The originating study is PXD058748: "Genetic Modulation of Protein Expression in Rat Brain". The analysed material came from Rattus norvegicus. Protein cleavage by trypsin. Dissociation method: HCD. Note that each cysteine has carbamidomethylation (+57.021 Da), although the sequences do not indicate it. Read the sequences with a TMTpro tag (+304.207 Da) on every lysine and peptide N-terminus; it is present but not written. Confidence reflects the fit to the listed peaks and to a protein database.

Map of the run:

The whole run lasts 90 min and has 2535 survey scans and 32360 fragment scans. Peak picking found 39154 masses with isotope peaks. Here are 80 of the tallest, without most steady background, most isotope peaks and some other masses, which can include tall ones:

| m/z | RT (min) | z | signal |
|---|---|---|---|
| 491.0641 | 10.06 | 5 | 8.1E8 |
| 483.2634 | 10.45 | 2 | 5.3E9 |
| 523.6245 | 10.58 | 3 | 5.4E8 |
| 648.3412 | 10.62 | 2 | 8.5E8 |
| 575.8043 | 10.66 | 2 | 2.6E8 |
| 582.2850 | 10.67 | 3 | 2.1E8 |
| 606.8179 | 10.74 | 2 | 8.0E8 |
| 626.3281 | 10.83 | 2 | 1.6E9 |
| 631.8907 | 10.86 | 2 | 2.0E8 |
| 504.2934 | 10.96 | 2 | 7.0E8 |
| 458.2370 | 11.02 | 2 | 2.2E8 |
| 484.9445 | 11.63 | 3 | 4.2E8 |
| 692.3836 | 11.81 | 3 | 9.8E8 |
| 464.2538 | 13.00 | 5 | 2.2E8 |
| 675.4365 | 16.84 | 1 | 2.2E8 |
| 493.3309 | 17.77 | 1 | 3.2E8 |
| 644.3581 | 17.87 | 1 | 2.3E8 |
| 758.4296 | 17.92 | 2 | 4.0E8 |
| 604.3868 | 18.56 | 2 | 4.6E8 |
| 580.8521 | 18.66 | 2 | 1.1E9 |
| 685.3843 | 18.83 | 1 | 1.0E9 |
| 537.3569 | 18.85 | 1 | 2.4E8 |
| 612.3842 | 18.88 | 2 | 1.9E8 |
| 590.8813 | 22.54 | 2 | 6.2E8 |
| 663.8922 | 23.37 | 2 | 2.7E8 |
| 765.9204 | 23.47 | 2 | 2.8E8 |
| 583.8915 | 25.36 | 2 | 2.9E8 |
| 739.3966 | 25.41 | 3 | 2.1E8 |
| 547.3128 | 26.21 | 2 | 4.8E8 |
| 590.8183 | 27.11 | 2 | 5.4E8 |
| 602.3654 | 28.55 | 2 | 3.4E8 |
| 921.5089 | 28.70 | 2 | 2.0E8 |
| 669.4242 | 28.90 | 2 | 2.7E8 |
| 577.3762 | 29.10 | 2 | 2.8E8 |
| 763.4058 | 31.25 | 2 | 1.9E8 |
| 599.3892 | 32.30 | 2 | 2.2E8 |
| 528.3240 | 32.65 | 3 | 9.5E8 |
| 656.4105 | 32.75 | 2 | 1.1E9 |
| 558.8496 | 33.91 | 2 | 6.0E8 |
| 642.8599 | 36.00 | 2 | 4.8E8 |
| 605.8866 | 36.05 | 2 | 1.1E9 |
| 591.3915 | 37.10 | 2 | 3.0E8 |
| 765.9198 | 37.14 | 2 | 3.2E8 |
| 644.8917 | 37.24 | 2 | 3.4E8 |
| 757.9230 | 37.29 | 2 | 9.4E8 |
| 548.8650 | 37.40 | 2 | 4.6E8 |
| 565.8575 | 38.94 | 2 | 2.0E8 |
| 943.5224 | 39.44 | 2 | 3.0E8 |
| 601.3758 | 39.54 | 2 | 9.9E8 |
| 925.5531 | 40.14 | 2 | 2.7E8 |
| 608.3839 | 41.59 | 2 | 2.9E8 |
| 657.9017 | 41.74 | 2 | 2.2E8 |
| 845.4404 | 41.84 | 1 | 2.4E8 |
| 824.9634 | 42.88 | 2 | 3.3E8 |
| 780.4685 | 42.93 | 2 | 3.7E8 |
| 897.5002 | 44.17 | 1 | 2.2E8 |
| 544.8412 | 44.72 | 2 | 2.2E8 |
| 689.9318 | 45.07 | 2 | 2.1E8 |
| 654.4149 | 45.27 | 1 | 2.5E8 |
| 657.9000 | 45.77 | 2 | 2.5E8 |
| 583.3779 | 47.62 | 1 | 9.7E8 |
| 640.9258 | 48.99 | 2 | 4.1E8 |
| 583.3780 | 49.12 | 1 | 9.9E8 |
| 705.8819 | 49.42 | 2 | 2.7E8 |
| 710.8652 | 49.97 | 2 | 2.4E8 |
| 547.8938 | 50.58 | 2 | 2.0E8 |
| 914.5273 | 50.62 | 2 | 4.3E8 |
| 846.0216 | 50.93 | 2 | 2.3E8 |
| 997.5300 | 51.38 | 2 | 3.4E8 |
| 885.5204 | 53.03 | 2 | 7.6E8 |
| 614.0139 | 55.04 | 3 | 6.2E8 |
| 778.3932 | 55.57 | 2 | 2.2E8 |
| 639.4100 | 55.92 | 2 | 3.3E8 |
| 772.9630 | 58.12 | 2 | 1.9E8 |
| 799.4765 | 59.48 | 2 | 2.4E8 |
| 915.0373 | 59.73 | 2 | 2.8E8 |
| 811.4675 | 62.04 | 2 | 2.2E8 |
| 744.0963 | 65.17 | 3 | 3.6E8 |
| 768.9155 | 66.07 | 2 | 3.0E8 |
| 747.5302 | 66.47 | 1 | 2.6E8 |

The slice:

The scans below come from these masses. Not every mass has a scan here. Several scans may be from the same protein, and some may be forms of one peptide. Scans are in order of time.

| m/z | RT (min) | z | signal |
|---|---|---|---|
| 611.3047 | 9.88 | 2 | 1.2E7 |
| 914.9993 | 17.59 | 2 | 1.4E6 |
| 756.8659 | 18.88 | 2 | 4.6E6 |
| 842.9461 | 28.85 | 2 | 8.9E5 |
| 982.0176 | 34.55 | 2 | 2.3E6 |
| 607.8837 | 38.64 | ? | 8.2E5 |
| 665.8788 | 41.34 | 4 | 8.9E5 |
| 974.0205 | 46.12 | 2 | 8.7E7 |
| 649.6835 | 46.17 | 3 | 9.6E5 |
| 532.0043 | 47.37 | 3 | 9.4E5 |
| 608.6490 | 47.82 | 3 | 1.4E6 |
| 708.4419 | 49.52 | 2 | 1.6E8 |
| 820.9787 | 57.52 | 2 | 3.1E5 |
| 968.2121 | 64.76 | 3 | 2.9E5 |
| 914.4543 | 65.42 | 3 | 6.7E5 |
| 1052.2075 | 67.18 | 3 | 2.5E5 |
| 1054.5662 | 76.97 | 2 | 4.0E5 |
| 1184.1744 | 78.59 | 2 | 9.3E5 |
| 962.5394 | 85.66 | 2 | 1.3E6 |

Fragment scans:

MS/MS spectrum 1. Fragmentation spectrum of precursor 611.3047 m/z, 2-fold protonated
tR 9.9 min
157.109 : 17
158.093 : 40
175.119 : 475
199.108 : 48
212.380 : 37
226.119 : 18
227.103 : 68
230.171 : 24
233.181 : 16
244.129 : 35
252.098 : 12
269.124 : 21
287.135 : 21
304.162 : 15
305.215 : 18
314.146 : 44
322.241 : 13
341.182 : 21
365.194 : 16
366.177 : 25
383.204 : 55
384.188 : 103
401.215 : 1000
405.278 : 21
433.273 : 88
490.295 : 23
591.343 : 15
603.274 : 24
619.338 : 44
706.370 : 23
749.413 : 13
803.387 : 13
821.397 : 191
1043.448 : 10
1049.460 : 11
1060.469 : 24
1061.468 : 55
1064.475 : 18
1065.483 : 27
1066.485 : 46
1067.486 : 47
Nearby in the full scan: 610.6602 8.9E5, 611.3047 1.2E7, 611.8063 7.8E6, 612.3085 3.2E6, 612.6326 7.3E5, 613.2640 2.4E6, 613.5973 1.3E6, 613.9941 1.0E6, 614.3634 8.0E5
Peptide: QGESDPER
Confidence: secure
Protein: Cullin-3 (Cul3, B5DF89)
What each peak is: y1-H2O 157.11, y1-NH3 158.09, y1 175.12, int(PE-CO) 199.11, int(PE) 227.10, y2-NH3 287.14, y2 304.16, whole tag 305.22, y3-H2O 383.20, y3-NH3 384.19, y3 401.22, a1 405.28, b1 433.27, b2 490.30, a3 591.34, y5 603.27, b3 619.34, b4 706.37, b5-H2O 803.39, b5 821.40

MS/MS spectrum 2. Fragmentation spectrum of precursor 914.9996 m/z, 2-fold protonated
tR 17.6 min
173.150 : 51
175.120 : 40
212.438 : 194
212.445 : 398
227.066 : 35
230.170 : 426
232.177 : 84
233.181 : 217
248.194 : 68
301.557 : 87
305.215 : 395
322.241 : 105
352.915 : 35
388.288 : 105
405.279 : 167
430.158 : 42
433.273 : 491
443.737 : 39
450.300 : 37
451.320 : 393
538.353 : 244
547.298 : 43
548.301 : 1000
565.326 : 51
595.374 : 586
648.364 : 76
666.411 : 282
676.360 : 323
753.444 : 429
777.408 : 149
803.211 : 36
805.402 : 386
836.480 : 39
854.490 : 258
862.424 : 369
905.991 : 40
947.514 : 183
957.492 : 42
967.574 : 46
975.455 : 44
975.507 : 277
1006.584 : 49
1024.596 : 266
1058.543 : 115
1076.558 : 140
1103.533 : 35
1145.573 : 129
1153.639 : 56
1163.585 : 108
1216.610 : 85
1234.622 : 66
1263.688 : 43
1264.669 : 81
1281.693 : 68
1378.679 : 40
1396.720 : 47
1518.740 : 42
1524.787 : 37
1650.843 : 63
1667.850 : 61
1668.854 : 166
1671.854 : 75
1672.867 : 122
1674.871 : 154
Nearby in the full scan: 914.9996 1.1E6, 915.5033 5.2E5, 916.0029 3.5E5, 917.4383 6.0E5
Peptide: QDQEGLTSAGSK
Confidence: secure
Protein: Family with sequence similarity 171, member A1 (Fam171a1, A0ABK0M7I5)
What each peak is: whole tag 305.22, a1 405.28, int(DQEG) 430.16, b1 433.27, y1 451.32, y2 538.35, b2 548.30, y3 595.37, a3 648.36, y4 666.41, b3 676.36, y5 753.44, a4 777.41, b4 805.40, y6-H2O 836.48, y6 854.49, b5 862.42, parent-H2O^2+ 905.99, a6 947.51, b6-H2O 957.49, y7 967.57, b6 975.51, y8-H2O 1006.58, y8 1024.60, b7-H2O 1058.54, b7 1076.56, b8-H2O 1145.57, y9 1153.64, b8 1163.59, b9-H2O 1216.61, b9 1234.62, y10-H2O 1263.69, y10-NH3 1264.67, y10 1281.69, b11 1378.68, y11 1396.72

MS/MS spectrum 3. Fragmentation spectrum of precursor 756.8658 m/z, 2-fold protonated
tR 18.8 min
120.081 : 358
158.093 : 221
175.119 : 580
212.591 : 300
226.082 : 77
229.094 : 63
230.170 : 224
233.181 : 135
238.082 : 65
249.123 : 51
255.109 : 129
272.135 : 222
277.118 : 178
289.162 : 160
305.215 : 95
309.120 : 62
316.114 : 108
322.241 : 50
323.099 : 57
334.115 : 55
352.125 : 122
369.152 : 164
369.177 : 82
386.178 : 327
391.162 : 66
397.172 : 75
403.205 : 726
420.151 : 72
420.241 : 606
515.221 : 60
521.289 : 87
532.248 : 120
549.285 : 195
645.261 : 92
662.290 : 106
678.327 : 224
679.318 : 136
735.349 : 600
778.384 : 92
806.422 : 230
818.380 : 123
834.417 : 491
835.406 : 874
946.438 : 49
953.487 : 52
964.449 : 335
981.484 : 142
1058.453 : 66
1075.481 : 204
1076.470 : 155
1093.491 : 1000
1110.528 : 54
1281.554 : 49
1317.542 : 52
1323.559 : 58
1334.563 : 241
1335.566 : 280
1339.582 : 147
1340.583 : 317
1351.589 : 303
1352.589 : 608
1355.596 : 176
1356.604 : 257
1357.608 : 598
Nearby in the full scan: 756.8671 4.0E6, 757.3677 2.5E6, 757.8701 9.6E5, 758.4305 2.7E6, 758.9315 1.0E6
Peptide: DEEGVFENNR
Confidence: secure
Protein: DOMON domain-containing protein FRRS1L (Frrs1l, D3ZE85)
What each peak is: immonium F 120.08, y1-NH3 158.09, y1 175.12, int(NN) 229.09, int(FE-CO) 249.12, y2-NH3 272.14, int(FE) 277.12, y2 289.16, whole tag 305.22, int(EEG) 316.11, y3-NH3 386.18, int(FEN) 391.16, y3 403.21, b1 420.24, y4-NH3 515.22, a2 521.29, y4 532.25, b2 549.29, y5-NH3 662.29, b3 678.33, y5 679.32, b4 735.35, y6 778.38, a5 806.42, y7-NH3 818.38, b5 834.42, y7 835.41, y8-H2O 946.44, a6 953.49, y8 964.45, b6 981.48, y9-H2O 1075.48, y9-NH3 1076.47, y9 1093.49, b7 1110.53

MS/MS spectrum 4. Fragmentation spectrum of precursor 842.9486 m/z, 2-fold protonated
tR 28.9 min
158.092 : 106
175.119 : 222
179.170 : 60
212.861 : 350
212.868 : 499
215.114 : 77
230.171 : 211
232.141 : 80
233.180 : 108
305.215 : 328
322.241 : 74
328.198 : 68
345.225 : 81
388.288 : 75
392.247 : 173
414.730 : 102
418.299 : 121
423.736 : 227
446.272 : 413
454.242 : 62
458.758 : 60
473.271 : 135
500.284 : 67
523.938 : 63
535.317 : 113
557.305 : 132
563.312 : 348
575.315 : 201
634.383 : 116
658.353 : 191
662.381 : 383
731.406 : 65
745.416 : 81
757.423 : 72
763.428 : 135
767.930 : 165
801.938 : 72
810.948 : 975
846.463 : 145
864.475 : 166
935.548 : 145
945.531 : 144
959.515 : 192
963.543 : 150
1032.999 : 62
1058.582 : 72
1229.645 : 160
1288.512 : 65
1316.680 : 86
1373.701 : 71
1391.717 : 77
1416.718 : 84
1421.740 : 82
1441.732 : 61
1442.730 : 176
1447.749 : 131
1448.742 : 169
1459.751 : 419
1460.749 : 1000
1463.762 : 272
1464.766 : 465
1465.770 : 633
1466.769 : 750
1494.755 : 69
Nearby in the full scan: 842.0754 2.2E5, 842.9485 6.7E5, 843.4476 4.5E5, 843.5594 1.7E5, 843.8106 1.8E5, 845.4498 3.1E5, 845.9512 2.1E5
Peptide: SGNVTTVM[+15.9949]ETIGR
Confidence: secure
Protein: Complex I assembly factor ACAD9, mitochondrial (Acad9, B1WC61)
What each peak is: y1-NH3 158.09, y1 175.12, y2-NH3 215.11, y2 232.14, whole tag 305.22, y3-NH3 328.20, y3 345.23, b1 392.25, y4 446.27, a3 535.32, y5-H2O 557.31, b3 563.31, y5 575.32, a4 634.38, y6-CH4SO 658.35, b4 662.38, b5-H2O 745.42, y7-CH4SO 757.42, b5 763.43, parent-CH4SO^2+ 810.95, b6-H2O 846.46, b6 864.48, a7 935.55, b7-H2O 945.53, y9-CH4SO 959.52, b7 963.54, y10-CH4SO 1058.58, y12-CH4SO 1229.65

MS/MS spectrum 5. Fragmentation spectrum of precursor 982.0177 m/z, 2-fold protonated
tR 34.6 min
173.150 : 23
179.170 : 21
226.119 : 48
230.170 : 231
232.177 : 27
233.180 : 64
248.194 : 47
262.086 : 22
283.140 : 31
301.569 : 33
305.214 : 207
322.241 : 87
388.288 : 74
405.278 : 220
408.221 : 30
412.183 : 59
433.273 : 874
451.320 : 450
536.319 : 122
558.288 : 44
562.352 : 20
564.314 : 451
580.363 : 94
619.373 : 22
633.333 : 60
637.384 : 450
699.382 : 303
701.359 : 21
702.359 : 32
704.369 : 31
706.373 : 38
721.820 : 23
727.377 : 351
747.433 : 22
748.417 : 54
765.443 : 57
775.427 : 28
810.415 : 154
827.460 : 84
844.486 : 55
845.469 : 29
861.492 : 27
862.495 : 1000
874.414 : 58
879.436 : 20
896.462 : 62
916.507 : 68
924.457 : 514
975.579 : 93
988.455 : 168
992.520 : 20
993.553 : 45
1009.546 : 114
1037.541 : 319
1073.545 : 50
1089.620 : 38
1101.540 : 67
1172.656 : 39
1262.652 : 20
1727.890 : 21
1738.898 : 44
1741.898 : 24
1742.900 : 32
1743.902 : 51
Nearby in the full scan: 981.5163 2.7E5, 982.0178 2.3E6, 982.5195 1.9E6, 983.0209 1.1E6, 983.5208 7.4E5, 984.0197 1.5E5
Peptide: QMYM[+15.9949]NLPQGEK
Confidence: secure
Protein: Glutamine synthetase (Glul, P09606)
What each peak is: int(PQ) 226.12, int(M[+15.9949]N) 262.09, int(PQG) 283.14, whole tag 305.21, a1 405.28, int(PQGE) 412.18, b1 433.27, y1 451.32, a2 536.32, y2-H2O 562.35, b2 564.31, y2 580.36, y3-H2O 619.37, y3 637.38, a3 699.38, b3 727.38, y4-H2O 747.43, y4-NH3 748.42, y4 765.44, b4-CH4SO 810.42, y5-H2O 844.49, y5-NH3 845.47, y5 862.50, b4 874.41, b5-CH4SO 924.46, y6 975.58, b5 988.46, b6-CH4SO 1037.54, a6 1073.55, y7 1089.62, b6 1101.54, y8-CH4SO 1172.66, b8-CH4SO 1262.65

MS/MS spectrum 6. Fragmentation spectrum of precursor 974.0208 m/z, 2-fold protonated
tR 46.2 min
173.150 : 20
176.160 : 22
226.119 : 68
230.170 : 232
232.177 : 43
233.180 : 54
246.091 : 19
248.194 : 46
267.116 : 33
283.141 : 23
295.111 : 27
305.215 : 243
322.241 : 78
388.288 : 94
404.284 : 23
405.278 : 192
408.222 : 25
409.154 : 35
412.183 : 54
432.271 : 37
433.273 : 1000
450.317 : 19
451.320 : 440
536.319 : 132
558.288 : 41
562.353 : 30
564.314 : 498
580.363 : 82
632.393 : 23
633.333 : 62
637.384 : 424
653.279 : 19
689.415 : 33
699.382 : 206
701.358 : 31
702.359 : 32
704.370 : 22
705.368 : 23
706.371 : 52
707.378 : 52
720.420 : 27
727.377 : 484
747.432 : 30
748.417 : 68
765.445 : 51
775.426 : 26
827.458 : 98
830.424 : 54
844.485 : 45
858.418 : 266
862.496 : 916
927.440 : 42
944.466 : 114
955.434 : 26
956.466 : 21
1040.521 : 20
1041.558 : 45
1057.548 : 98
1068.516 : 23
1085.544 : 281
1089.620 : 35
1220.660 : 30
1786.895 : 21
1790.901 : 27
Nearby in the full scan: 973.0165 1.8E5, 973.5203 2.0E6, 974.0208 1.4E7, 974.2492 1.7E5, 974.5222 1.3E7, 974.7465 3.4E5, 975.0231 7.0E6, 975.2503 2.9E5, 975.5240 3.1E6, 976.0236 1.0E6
Compared with scan 5, this peptide measures about 15.99 Da lighter. Shared peaks include scan 5's b2, b3, y1, y2, y3, y4, y5 and y7. Moved by the same mass: scan 5's b4 to 858.42, b6 to 1085.54.
Peptide: QMYMNLPQGEK
Confidence: secure
Protein: Glutamine synthetase (Glul, P09606)
What each peak is: int(PQ) 226.12, int(MN) 246.09, int(MY-CO) 267.12, int(PQG) 283.14, int(MY) 295.11, whole tag 305.22, a1 405.28, int(YMN) 409.15, int(PQGE) 412.18, b1 433.27, y1 451.32, a2 536.32, y2-H2O 562.35, b2 564.31, y2 580.36, y3 637.38, a3 699.38, b3 727.38, y4-H2O 747.43, y4-NH3 748.42, y4 765.45, a4 830.42, y5-H2O 844.49, b4 858.42, y5 862.50, b5-NH3 955.43, a6 1057.55, b6-NH3 1068.52, b6 1085.54, y7 1089.62, y8 1220.66

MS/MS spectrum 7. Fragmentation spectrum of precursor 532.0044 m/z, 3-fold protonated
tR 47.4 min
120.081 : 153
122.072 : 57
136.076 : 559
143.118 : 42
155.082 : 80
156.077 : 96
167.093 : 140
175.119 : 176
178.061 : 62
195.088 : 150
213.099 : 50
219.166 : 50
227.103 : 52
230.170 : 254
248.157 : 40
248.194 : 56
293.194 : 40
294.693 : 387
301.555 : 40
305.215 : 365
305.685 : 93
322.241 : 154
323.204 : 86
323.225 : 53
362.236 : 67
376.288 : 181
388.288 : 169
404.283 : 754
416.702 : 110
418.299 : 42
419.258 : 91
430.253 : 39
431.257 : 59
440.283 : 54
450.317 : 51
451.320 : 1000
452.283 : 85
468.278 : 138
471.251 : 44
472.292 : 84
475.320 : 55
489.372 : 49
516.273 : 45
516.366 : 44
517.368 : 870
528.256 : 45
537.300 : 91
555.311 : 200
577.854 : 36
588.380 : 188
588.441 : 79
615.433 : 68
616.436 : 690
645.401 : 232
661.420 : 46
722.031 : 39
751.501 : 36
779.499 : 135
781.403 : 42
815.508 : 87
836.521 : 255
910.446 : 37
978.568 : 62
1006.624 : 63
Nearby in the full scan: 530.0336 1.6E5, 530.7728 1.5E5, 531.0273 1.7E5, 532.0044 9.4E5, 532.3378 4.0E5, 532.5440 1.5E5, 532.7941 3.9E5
Peptide: VLVYGLGHK
Confidence: secure
Protein: HECT domain E3 ubiquitin protein ligase 4 (Hectd4, A0A8I5ZZM0)
What each peak is: immonium Y 136.08, int(GH-CO) 167.09, int(GH) 195.09, y2^2+ 294.69, whole tag 305.22, y3^2+ 323.20, a1 376.29, b1 404.28, y1 451.32, a2 489.37, b2 517.37, y2 588.38, a3 588.44, b3 616.44, y3 645.40, a4 751.50, b4 779.50, y5 815.51, b5 836.52, y6 978.57, b7 1006.62

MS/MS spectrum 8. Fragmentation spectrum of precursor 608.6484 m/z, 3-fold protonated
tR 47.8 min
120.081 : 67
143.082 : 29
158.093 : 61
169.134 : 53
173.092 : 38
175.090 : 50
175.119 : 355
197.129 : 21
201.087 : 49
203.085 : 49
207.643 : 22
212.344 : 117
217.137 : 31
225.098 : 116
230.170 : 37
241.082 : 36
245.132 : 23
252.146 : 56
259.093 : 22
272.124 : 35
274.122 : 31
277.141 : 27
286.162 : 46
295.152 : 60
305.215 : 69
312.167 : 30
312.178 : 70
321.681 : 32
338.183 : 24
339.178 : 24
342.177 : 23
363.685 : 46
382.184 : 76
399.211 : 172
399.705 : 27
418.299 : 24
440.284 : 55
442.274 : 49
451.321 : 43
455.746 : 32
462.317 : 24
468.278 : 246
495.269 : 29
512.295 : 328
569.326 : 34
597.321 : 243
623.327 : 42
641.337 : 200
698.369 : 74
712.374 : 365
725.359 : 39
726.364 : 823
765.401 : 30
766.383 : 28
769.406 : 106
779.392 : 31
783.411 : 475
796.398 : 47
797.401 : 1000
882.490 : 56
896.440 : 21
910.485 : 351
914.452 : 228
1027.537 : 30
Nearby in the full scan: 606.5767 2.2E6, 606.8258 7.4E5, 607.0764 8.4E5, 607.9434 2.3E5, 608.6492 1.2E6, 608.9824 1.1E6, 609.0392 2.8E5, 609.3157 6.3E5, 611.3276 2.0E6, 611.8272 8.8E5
Peptide: YEEALMAAEISHR
Confidence: secure
Protein: Vacuolar protein sorting-associated protein 41 homolog (Vps41, A0A8I5ZWM9)
What each peak is: int(AA) 143.08, y1-NH3 158.09, int(EA-CO) 173.09, int(MA-CO) 175.09, y1 175.12, int(EA) 201.09, int(MA) 203.09, int(LM-CO) 217.14, int(SH) 225.10, int(EE-H2O) 241.08, int(LM) 245.13, int(EE) 259.09, int(AAE) 272.12, int(MAA) 274.12, y2-NH3 295.15, whole tag 305.22, y5-H2O^2+ 312.17, y2 312.18, int(ISH) 338.18, y3-NH3 382.18, y3 399.21, a1 440.28, b1 468.28, y4-NH3 495.27, y4 512.30, a2 569.33, b2 597.32, y5-H2O 623.33, y5 641.34, a3 698.37, y6 712.37, b3 726.36, y7-H2O 765.40, y7-NH3 766.38, a4 769.41, b4-H2O 779.39, y7 783.41, b4 797.40, a5 882.49, y8-H2O 896.44, b5 910.49, y8 914.45, y9 1027.54

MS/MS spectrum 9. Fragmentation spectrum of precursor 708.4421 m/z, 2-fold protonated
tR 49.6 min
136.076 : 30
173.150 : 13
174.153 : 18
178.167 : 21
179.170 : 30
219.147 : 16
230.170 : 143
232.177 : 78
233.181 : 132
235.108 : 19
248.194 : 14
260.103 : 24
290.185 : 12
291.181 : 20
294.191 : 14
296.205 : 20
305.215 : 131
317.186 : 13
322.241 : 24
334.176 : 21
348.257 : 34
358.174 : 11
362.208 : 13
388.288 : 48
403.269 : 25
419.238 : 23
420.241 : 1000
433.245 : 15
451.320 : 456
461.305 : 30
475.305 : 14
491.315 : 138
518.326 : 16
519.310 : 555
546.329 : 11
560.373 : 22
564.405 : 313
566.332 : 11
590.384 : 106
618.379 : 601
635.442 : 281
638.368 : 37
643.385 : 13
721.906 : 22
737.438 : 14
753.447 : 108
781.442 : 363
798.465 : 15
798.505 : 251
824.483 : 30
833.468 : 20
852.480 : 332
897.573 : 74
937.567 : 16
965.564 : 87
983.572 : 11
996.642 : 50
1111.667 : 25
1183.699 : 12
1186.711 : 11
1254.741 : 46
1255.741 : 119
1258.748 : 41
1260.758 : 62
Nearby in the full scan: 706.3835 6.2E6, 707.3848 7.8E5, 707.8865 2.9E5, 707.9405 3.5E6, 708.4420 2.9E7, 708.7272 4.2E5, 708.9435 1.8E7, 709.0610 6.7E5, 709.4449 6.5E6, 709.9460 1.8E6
Peptide: DVVYALK
Confidence: secure
Protein: Histone H4 (H4c2, P62804)
What each peak is: immonium Y 136.08, int(YA) 235.11, whole tag 305.22, int(VYA) 334.18, int(VVY) 362.21, b1 420.24, int(VVYA) 433.25, y1 451.32, a2 491.32, b2 519.31, y2 564.41, a3 590.38, b3 618.38, y3 635.44, a4 753.45, b4 781.44, y4 798.51, a5 824.48, b5 852.48, y5 897.57, a6 937.57, b6 965.56, y6 996.64

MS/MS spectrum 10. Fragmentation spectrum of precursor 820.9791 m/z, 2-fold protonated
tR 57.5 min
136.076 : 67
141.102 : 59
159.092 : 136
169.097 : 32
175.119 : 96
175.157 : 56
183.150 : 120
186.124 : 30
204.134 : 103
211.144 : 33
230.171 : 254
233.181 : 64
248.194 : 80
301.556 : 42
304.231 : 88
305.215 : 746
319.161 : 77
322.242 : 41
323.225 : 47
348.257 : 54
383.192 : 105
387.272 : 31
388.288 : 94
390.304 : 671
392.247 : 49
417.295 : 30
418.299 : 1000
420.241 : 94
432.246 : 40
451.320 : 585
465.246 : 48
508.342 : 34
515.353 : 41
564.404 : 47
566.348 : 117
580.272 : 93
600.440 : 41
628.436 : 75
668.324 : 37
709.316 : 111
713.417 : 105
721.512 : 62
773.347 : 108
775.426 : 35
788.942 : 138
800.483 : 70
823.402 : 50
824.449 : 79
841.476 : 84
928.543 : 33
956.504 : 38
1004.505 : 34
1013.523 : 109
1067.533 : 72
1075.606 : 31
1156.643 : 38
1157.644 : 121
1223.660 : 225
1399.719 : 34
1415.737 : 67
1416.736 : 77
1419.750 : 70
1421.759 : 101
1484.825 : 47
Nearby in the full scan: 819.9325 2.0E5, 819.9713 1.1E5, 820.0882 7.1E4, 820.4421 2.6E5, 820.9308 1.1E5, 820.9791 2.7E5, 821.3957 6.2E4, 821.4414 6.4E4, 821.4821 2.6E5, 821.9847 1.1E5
Peptide: LPIGDQFDK
Confidence: secure
Protein: NADH dehydrogenase [ubiquinone] 1 alpha subcomplex assembly factor 4 (Ndufaf4, Q9NQR8)
What each peak is: int(PI-CO) 183.15, int(PI) 211.14, whole tag 305.22, int(PIGD) 383.19, a1 390.30, b1 418.30, y1 451.32, b2 515.35, y2 566.35, a3 600.44, b3 628.44, y3 713.42, b5 800.48, y4-NH3 824.45, y4 841.48, b6 928.54, y5 956.50, y6 1013.52, b7 1075.61, y8 1223.66

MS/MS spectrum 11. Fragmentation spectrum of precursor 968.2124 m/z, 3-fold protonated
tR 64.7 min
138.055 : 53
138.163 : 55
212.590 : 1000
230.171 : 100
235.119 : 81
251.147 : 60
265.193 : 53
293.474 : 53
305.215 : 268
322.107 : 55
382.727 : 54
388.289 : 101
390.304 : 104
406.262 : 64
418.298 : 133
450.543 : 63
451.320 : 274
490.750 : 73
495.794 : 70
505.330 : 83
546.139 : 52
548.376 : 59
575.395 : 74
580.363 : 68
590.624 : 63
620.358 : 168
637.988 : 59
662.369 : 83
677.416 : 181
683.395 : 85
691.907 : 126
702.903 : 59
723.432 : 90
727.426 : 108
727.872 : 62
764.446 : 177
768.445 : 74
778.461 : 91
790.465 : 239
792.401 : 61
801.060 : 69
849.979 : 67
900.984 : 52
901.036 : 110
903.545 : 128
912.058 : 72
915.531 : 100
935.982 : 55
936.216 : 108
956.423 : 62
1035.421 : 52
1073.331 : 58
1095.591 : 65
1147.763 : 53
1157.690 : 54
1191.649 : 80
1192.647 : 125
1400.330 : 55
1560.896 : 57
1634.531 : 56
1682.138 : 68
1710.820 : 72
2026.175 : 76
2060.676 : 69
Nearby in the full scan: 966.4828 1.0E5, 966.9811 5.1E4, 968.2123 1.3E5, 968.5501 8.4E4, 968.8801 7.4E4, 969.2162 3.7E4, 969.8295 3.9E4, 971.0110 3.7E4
Peptide: TVDLGLSSNIAVVHPSLGDSANK
Confidence: probable
Protein: Complex I assembly factor ACAD9, mitochondrial (Acad9, B1WC61)
What each peak is: whole tag 305.22, b1 406.26, y1 451.32, b2 505.33, b3 620.36, y4 723.43, b5 790.47, b6 903.55, y8 1095.59, b9 1191.65, y9 1192.65

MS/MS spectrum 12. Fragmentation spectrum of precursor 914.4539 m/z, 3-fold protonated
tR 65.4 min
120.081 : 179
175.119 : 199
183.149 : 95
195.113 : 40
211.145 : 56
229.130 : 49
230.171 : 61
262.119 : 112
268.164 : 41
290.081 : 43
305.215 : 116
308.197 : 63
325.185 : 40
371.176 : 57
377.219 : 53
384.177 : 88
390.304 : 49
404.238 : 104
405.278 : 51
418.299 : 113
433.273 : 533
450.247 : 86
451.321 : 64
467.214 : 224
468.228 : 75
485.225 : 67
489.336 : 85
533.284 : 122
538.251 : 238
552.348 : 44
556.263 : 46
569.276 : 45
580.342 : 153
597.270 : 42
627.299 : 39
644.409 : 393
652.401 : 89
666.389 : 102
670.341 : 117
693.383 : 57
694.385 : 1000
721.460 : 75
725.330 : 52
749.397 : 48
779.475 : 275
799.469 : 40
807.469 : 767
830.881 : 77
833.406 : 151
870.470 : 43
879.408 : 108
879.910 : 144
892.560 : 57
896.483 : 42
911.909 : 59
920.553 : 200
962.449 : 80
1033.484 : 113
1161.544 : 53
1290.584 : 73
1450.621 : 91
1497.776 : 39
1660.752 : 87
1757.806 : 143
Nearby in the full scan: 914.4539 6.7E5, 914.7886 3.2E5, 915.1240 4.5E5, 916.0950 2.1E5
Peptide: QFNLIPPICEQAEYHM[+15.9949]FQR
Confidence: probable
Protein: Voltage-gated potassium channel subunit beta-2 (Kcnab2, P62483)
What each peak is: immonium F 120.08, y1 175.12, int(IP-CO) 183.15, int(PP) 195.11, int(IP) 211.15, int(FN) 262.12, int(CE) 290.08, whole tag 305.22, int(IPP) 308.20, int(PIC) 371.18, a1 405.28, b1 433.27, y3 450.25, int(PPIC) 468.23, y4-CH4SO 533.28, a2 552.35, b2 580.34, int(PPICE) 597.27, a3 666.39, y5-CH4SO 670.34, b3 694.39, int(PPICEQ) 725.33, a4 779.48, b4 807.47, y6-CH4SO 833.41, a5 892.56, b5 920.55, y7-CH4SO 962.45, y8-CH4SO 1033.48, y9-CH4SO 1161.54, y10-CH4SO 1290.58, y11-CH4SO 1450.62, y13-CH4SO 1660.75, y14-CH4SO 1757.81

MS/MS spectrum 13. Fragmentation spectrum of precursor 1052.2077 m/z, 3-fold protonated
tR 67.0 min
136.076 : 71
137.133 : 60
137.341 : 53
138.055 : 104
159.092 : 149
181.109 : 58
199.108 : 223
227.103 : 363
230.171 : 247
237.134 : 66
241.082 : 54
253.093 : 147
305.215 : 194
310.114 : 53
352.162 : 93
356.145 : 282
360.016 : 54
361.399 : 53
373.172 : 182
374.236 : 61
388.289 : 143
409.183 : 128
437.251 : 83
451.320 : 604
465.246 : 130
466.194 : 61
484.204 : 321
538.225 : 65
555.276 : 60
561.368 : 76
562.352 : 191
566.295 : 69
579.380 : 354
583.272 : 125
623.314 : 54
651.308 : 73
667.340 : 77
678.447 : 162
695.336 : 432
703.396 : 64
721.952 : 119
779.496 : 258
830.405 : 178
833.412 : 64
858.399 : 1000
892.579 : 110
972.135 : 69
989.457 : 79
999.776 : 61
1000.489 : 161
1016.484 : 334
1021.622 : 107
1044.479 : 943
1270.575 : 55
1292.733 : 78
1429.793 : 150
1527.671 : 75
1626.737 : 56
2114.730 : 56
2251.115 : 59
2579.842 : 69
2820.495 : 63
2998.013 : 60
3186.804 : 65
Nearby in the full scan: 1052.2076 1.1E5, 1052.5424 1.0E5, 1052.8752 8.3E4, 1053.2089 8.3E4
Peptide: CTEYWPEEQVVHDGVEITVQK
Confidence: secure
Protein: Tyrosine-protein phosphatase non-receptor type 5 (Ptpn5, P35234)
What each peak is: immonium Y 136.08, immonium W 159.09, int(PE-CO) 199.11, int(PE) 227.10, int(VH) 237.13, int(HD) 253.09, whole tag 305.22, int(HDG) 310.11, int(VHD) 352.16, int(PEE) 356.15, int(VHDG) 409.18, a1 437.25, y1 451.32, b1 465.25, int(PEEQ) 484.20, y2-H2O 561.37, y2-NH3 562.35, b2 566.30, y2 579.38, int(PEEQV) 583.27, a3 667.34, y3 678.45, b3 695.34, y4 779.50, a4 830.41, b4 858.40, y5 892.58, b13^2+ 989.46, a5 1016.48, y6 1021.62, b5 1044.48, b7 1270.58, y9 1292.73, y10 1429.79, b9 1527.67, b10 1626.74

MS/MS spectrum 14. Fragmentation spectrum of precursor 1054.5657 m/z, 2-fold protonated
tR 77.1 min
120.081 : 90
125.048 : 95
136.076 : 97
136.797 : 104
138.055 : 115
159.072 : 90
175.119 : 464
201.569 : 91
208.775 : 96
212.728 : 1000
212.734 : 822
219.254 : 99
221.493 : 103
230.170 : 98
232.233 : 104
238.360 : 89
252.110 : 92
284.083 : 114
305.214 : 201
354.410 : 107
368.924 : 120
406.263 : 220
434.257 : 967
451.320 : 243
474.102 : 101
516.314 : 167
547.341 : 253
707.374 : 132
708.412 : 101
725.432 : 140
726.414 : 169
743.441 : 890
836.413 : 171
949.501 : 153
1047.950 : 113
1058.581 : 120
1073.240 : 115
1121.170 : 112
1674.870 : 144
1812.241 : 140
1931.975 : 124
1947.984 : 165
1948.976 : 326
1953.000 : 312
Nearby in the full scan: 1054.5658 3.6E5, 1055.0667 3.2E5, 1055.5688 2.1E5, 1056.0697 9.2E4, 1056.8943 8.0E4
Peptide: EICELTSIDQVVLER
Confidence: secure
Protein: Unconventional myosin-Ib (Myo1b, Q05096)
What each peak is: y1 175.12, whole tag 305.21, a1 406.26, b1 434.26, y4 516.31, b2 547.34, b3 707.37, y6-H2O 725.43, y6-NH3 726.41, y6 743.44, b4 836.41, b5 949.50, y9 1058.58, y14 1674.87

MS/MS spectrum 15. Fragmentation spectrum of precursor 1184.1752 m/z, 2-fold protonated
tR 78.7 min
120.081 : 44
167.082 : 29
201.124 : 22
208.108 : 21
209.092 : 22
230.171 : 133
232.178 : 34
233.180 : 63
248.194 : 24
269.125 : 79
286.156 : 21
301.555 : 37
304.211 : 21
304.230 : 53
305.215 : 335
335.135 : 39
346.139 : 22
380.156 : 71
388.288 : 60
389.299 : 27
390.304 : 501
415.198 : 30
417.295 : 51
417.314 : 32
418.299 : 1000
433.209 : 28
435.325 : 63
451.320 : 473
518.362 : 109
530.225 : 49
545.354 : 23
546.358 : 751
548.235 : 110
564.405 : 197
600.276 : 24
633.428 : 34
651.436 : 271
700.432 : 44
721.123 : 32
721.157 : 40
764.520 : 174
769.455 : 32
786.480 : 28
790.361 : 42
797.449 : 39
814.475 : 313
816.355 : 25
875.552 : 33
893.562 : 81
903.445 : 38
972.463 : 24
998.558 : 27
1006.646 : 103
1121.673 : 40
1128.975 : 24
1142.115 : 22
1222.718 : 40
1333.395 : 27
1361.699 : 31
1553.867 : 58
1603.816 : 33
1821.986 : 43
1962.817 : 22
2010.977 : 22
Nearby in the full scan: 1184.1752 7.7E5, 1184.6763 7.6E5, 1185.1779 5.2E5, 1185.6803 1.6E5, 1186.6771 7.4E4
Peptide: IQPGNPSFTDLELSLK
Confidence: secure
Protein: AP complex subunit beta (Ap1b1, A0A0G2K2V2)
What each peak is: immonium F 120.08, int(LS) 201.12, int(PGN) 269.13, whole tag 305.22, a1 390.30, b1 418.30, int(PSFT) 433.21, y1 451.32, a2 518.36, b2 546.36, int(PSFTD) 548.24, y2 564.41, int(PGNPSF) 600.28, y3-H2O 633.43, y3 651.44, b4 700.43, y4 764.52, a5 786.48, b5-NH3 797.45, b5 814.48, y5-H2O 875.55, y5 893.56, b7 998.56, y6 1006.65, y7 1121.67, y8 1222.72, b10 1361.70, y11 1553.87, b12 1603.82, y14 1821.99

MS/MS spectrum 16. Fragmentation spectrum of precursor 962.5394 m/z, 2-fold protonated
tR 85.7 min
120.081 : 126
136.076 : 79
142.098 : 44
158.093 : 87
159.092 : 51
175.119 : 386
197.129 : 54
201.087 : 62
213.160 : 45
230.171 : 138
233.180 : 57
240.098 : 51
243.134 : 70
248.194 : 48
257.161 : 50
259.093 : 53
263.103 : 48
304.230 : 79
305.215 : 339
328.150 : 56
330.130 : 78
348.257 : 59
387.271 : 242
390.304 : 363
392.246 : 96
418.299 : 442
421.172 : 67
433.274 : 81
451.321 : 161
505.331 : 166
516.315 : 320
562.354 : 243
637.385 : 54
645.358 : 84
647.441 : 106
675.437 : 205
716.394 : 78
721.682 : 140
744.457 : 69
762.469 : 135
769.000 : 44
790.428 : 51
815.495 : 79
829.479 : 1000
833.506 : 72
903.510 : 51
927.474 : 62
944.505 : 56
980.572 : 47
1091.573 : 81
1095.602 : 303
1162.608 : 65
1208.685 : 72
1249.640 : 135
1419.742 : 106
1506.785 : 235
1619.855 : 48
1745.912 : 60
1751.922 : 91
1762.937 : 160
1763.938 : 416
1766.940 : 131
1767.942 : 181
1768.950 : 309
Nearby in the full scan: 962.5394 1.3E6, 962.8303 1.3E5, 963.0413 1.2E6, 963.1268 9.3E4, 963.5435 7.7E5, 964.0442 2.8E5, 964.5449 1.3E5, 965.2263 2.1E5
Peptide: LSGLSAFDIAEELVR
Confidence: secure
Protein: Methyl-CpG binding domain protein 3 (Mbd3, F7EY92)
What each peak is: immonium F 120.08, y1-NH3 158.09, y1 175.12, int(AE) 201.09, int(LV) 213.16, int(EL) 243.13, y2-NH3 257.16, int(EE) 259.09, int(FD) 263.10, whole tag 305.22, int(AEE) 330.13, y3 387.27, a1 390.30, b1 418.30, int(SAFD) 421.17, b2 505.33, y4 516.32, b3 562.35, y5 645.36, a4 647.44, b4 675.44, y6 716.39, b5-H2O 744.46, b5 762.47, b6-H2O 815.50, y7 829.48, b6 833.51, y8-NH3 927.47, y8 944.51, b7 980.57, y9 1091.57, b8 1095.60, y10 1162.61, b9 1208.69, y11 1249.64, y13 1419.74, y14 1506.79

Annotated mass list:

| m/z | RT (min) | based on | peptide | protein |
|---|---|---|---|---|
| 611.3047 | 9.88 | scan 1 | QGESDPER | Cul3 |
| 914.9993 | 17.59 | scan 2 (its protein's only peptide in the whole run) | QDQEGLTSAGSK | Fam171a1 (rests on one peptide) |
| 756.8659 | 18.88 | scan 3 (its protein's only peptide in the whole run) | DEEGVFENNR | Frrs1l (rests on one peptide) |
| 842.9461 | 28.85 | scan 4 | SGNVTTVM[+15.9949]ETIGR | Acad9 |
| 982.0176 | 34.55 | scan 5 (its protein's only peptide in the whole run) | QMYM[+15.9949]NLPQGEK | Glul (rests on one peptide) |
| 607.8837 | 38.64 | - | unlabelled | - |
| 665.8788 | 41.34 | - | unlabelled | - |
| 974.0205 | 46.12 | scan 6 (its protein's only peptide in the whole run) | QMYMNLPQGEK | Glul (rests on one peptide) |
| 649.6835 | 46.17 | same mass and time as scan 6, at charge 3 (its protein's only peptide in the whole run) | QMYMNLPQGEK | Glul (rests on one peptide) |
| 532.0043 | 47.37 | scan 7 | VLVYGLGHK | Hectd4 |
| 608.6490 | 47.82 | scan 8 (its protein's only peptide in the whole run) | YEEALMAAEISHR | Vps41 (rests on one peptide) |
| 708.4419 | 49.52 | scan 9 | DVVYALK | H4c2 |
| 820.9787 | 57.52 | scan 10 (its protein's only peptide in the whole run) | LPIGDQFDK | Ndufaf4 (rests on one peptide) |
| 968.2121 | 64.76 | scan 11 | TVDLGLSSNIAVVHPSLGDSANK | Acad9 |
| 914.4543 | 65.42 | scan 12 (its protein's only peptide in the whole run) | QFNLIPPICEQAEYHM[+15.9949]FQR | Kcnab2 (rests on one peptide) |
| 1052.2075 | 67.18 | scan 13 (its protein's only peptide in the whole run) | CTEYWPEEQVVHDGVEITVQK | Ptpn5 (rests on one peptide) |
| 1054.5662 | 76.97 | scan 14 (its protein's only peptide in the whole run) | EICELTSIDQVVLER | Myo1b (rests on one peptide) |
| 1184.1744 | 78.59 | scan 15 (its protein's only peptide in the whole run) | IQPGNPSFTDLELSLK | Ap1b1 (rests on one peptide) |
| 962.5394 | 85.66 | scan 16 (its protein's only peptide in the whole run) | LSGLSAFDIAEELVR | Mbd3 (rests on one peptide) |

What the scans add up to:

- Scans 4 and 11: 2 peptides of Complex I assembly factor ACAD9, mitochondrial (Acad9, B1WC61). These scans cover residues 461-473 and 482-504 of its 625 residues.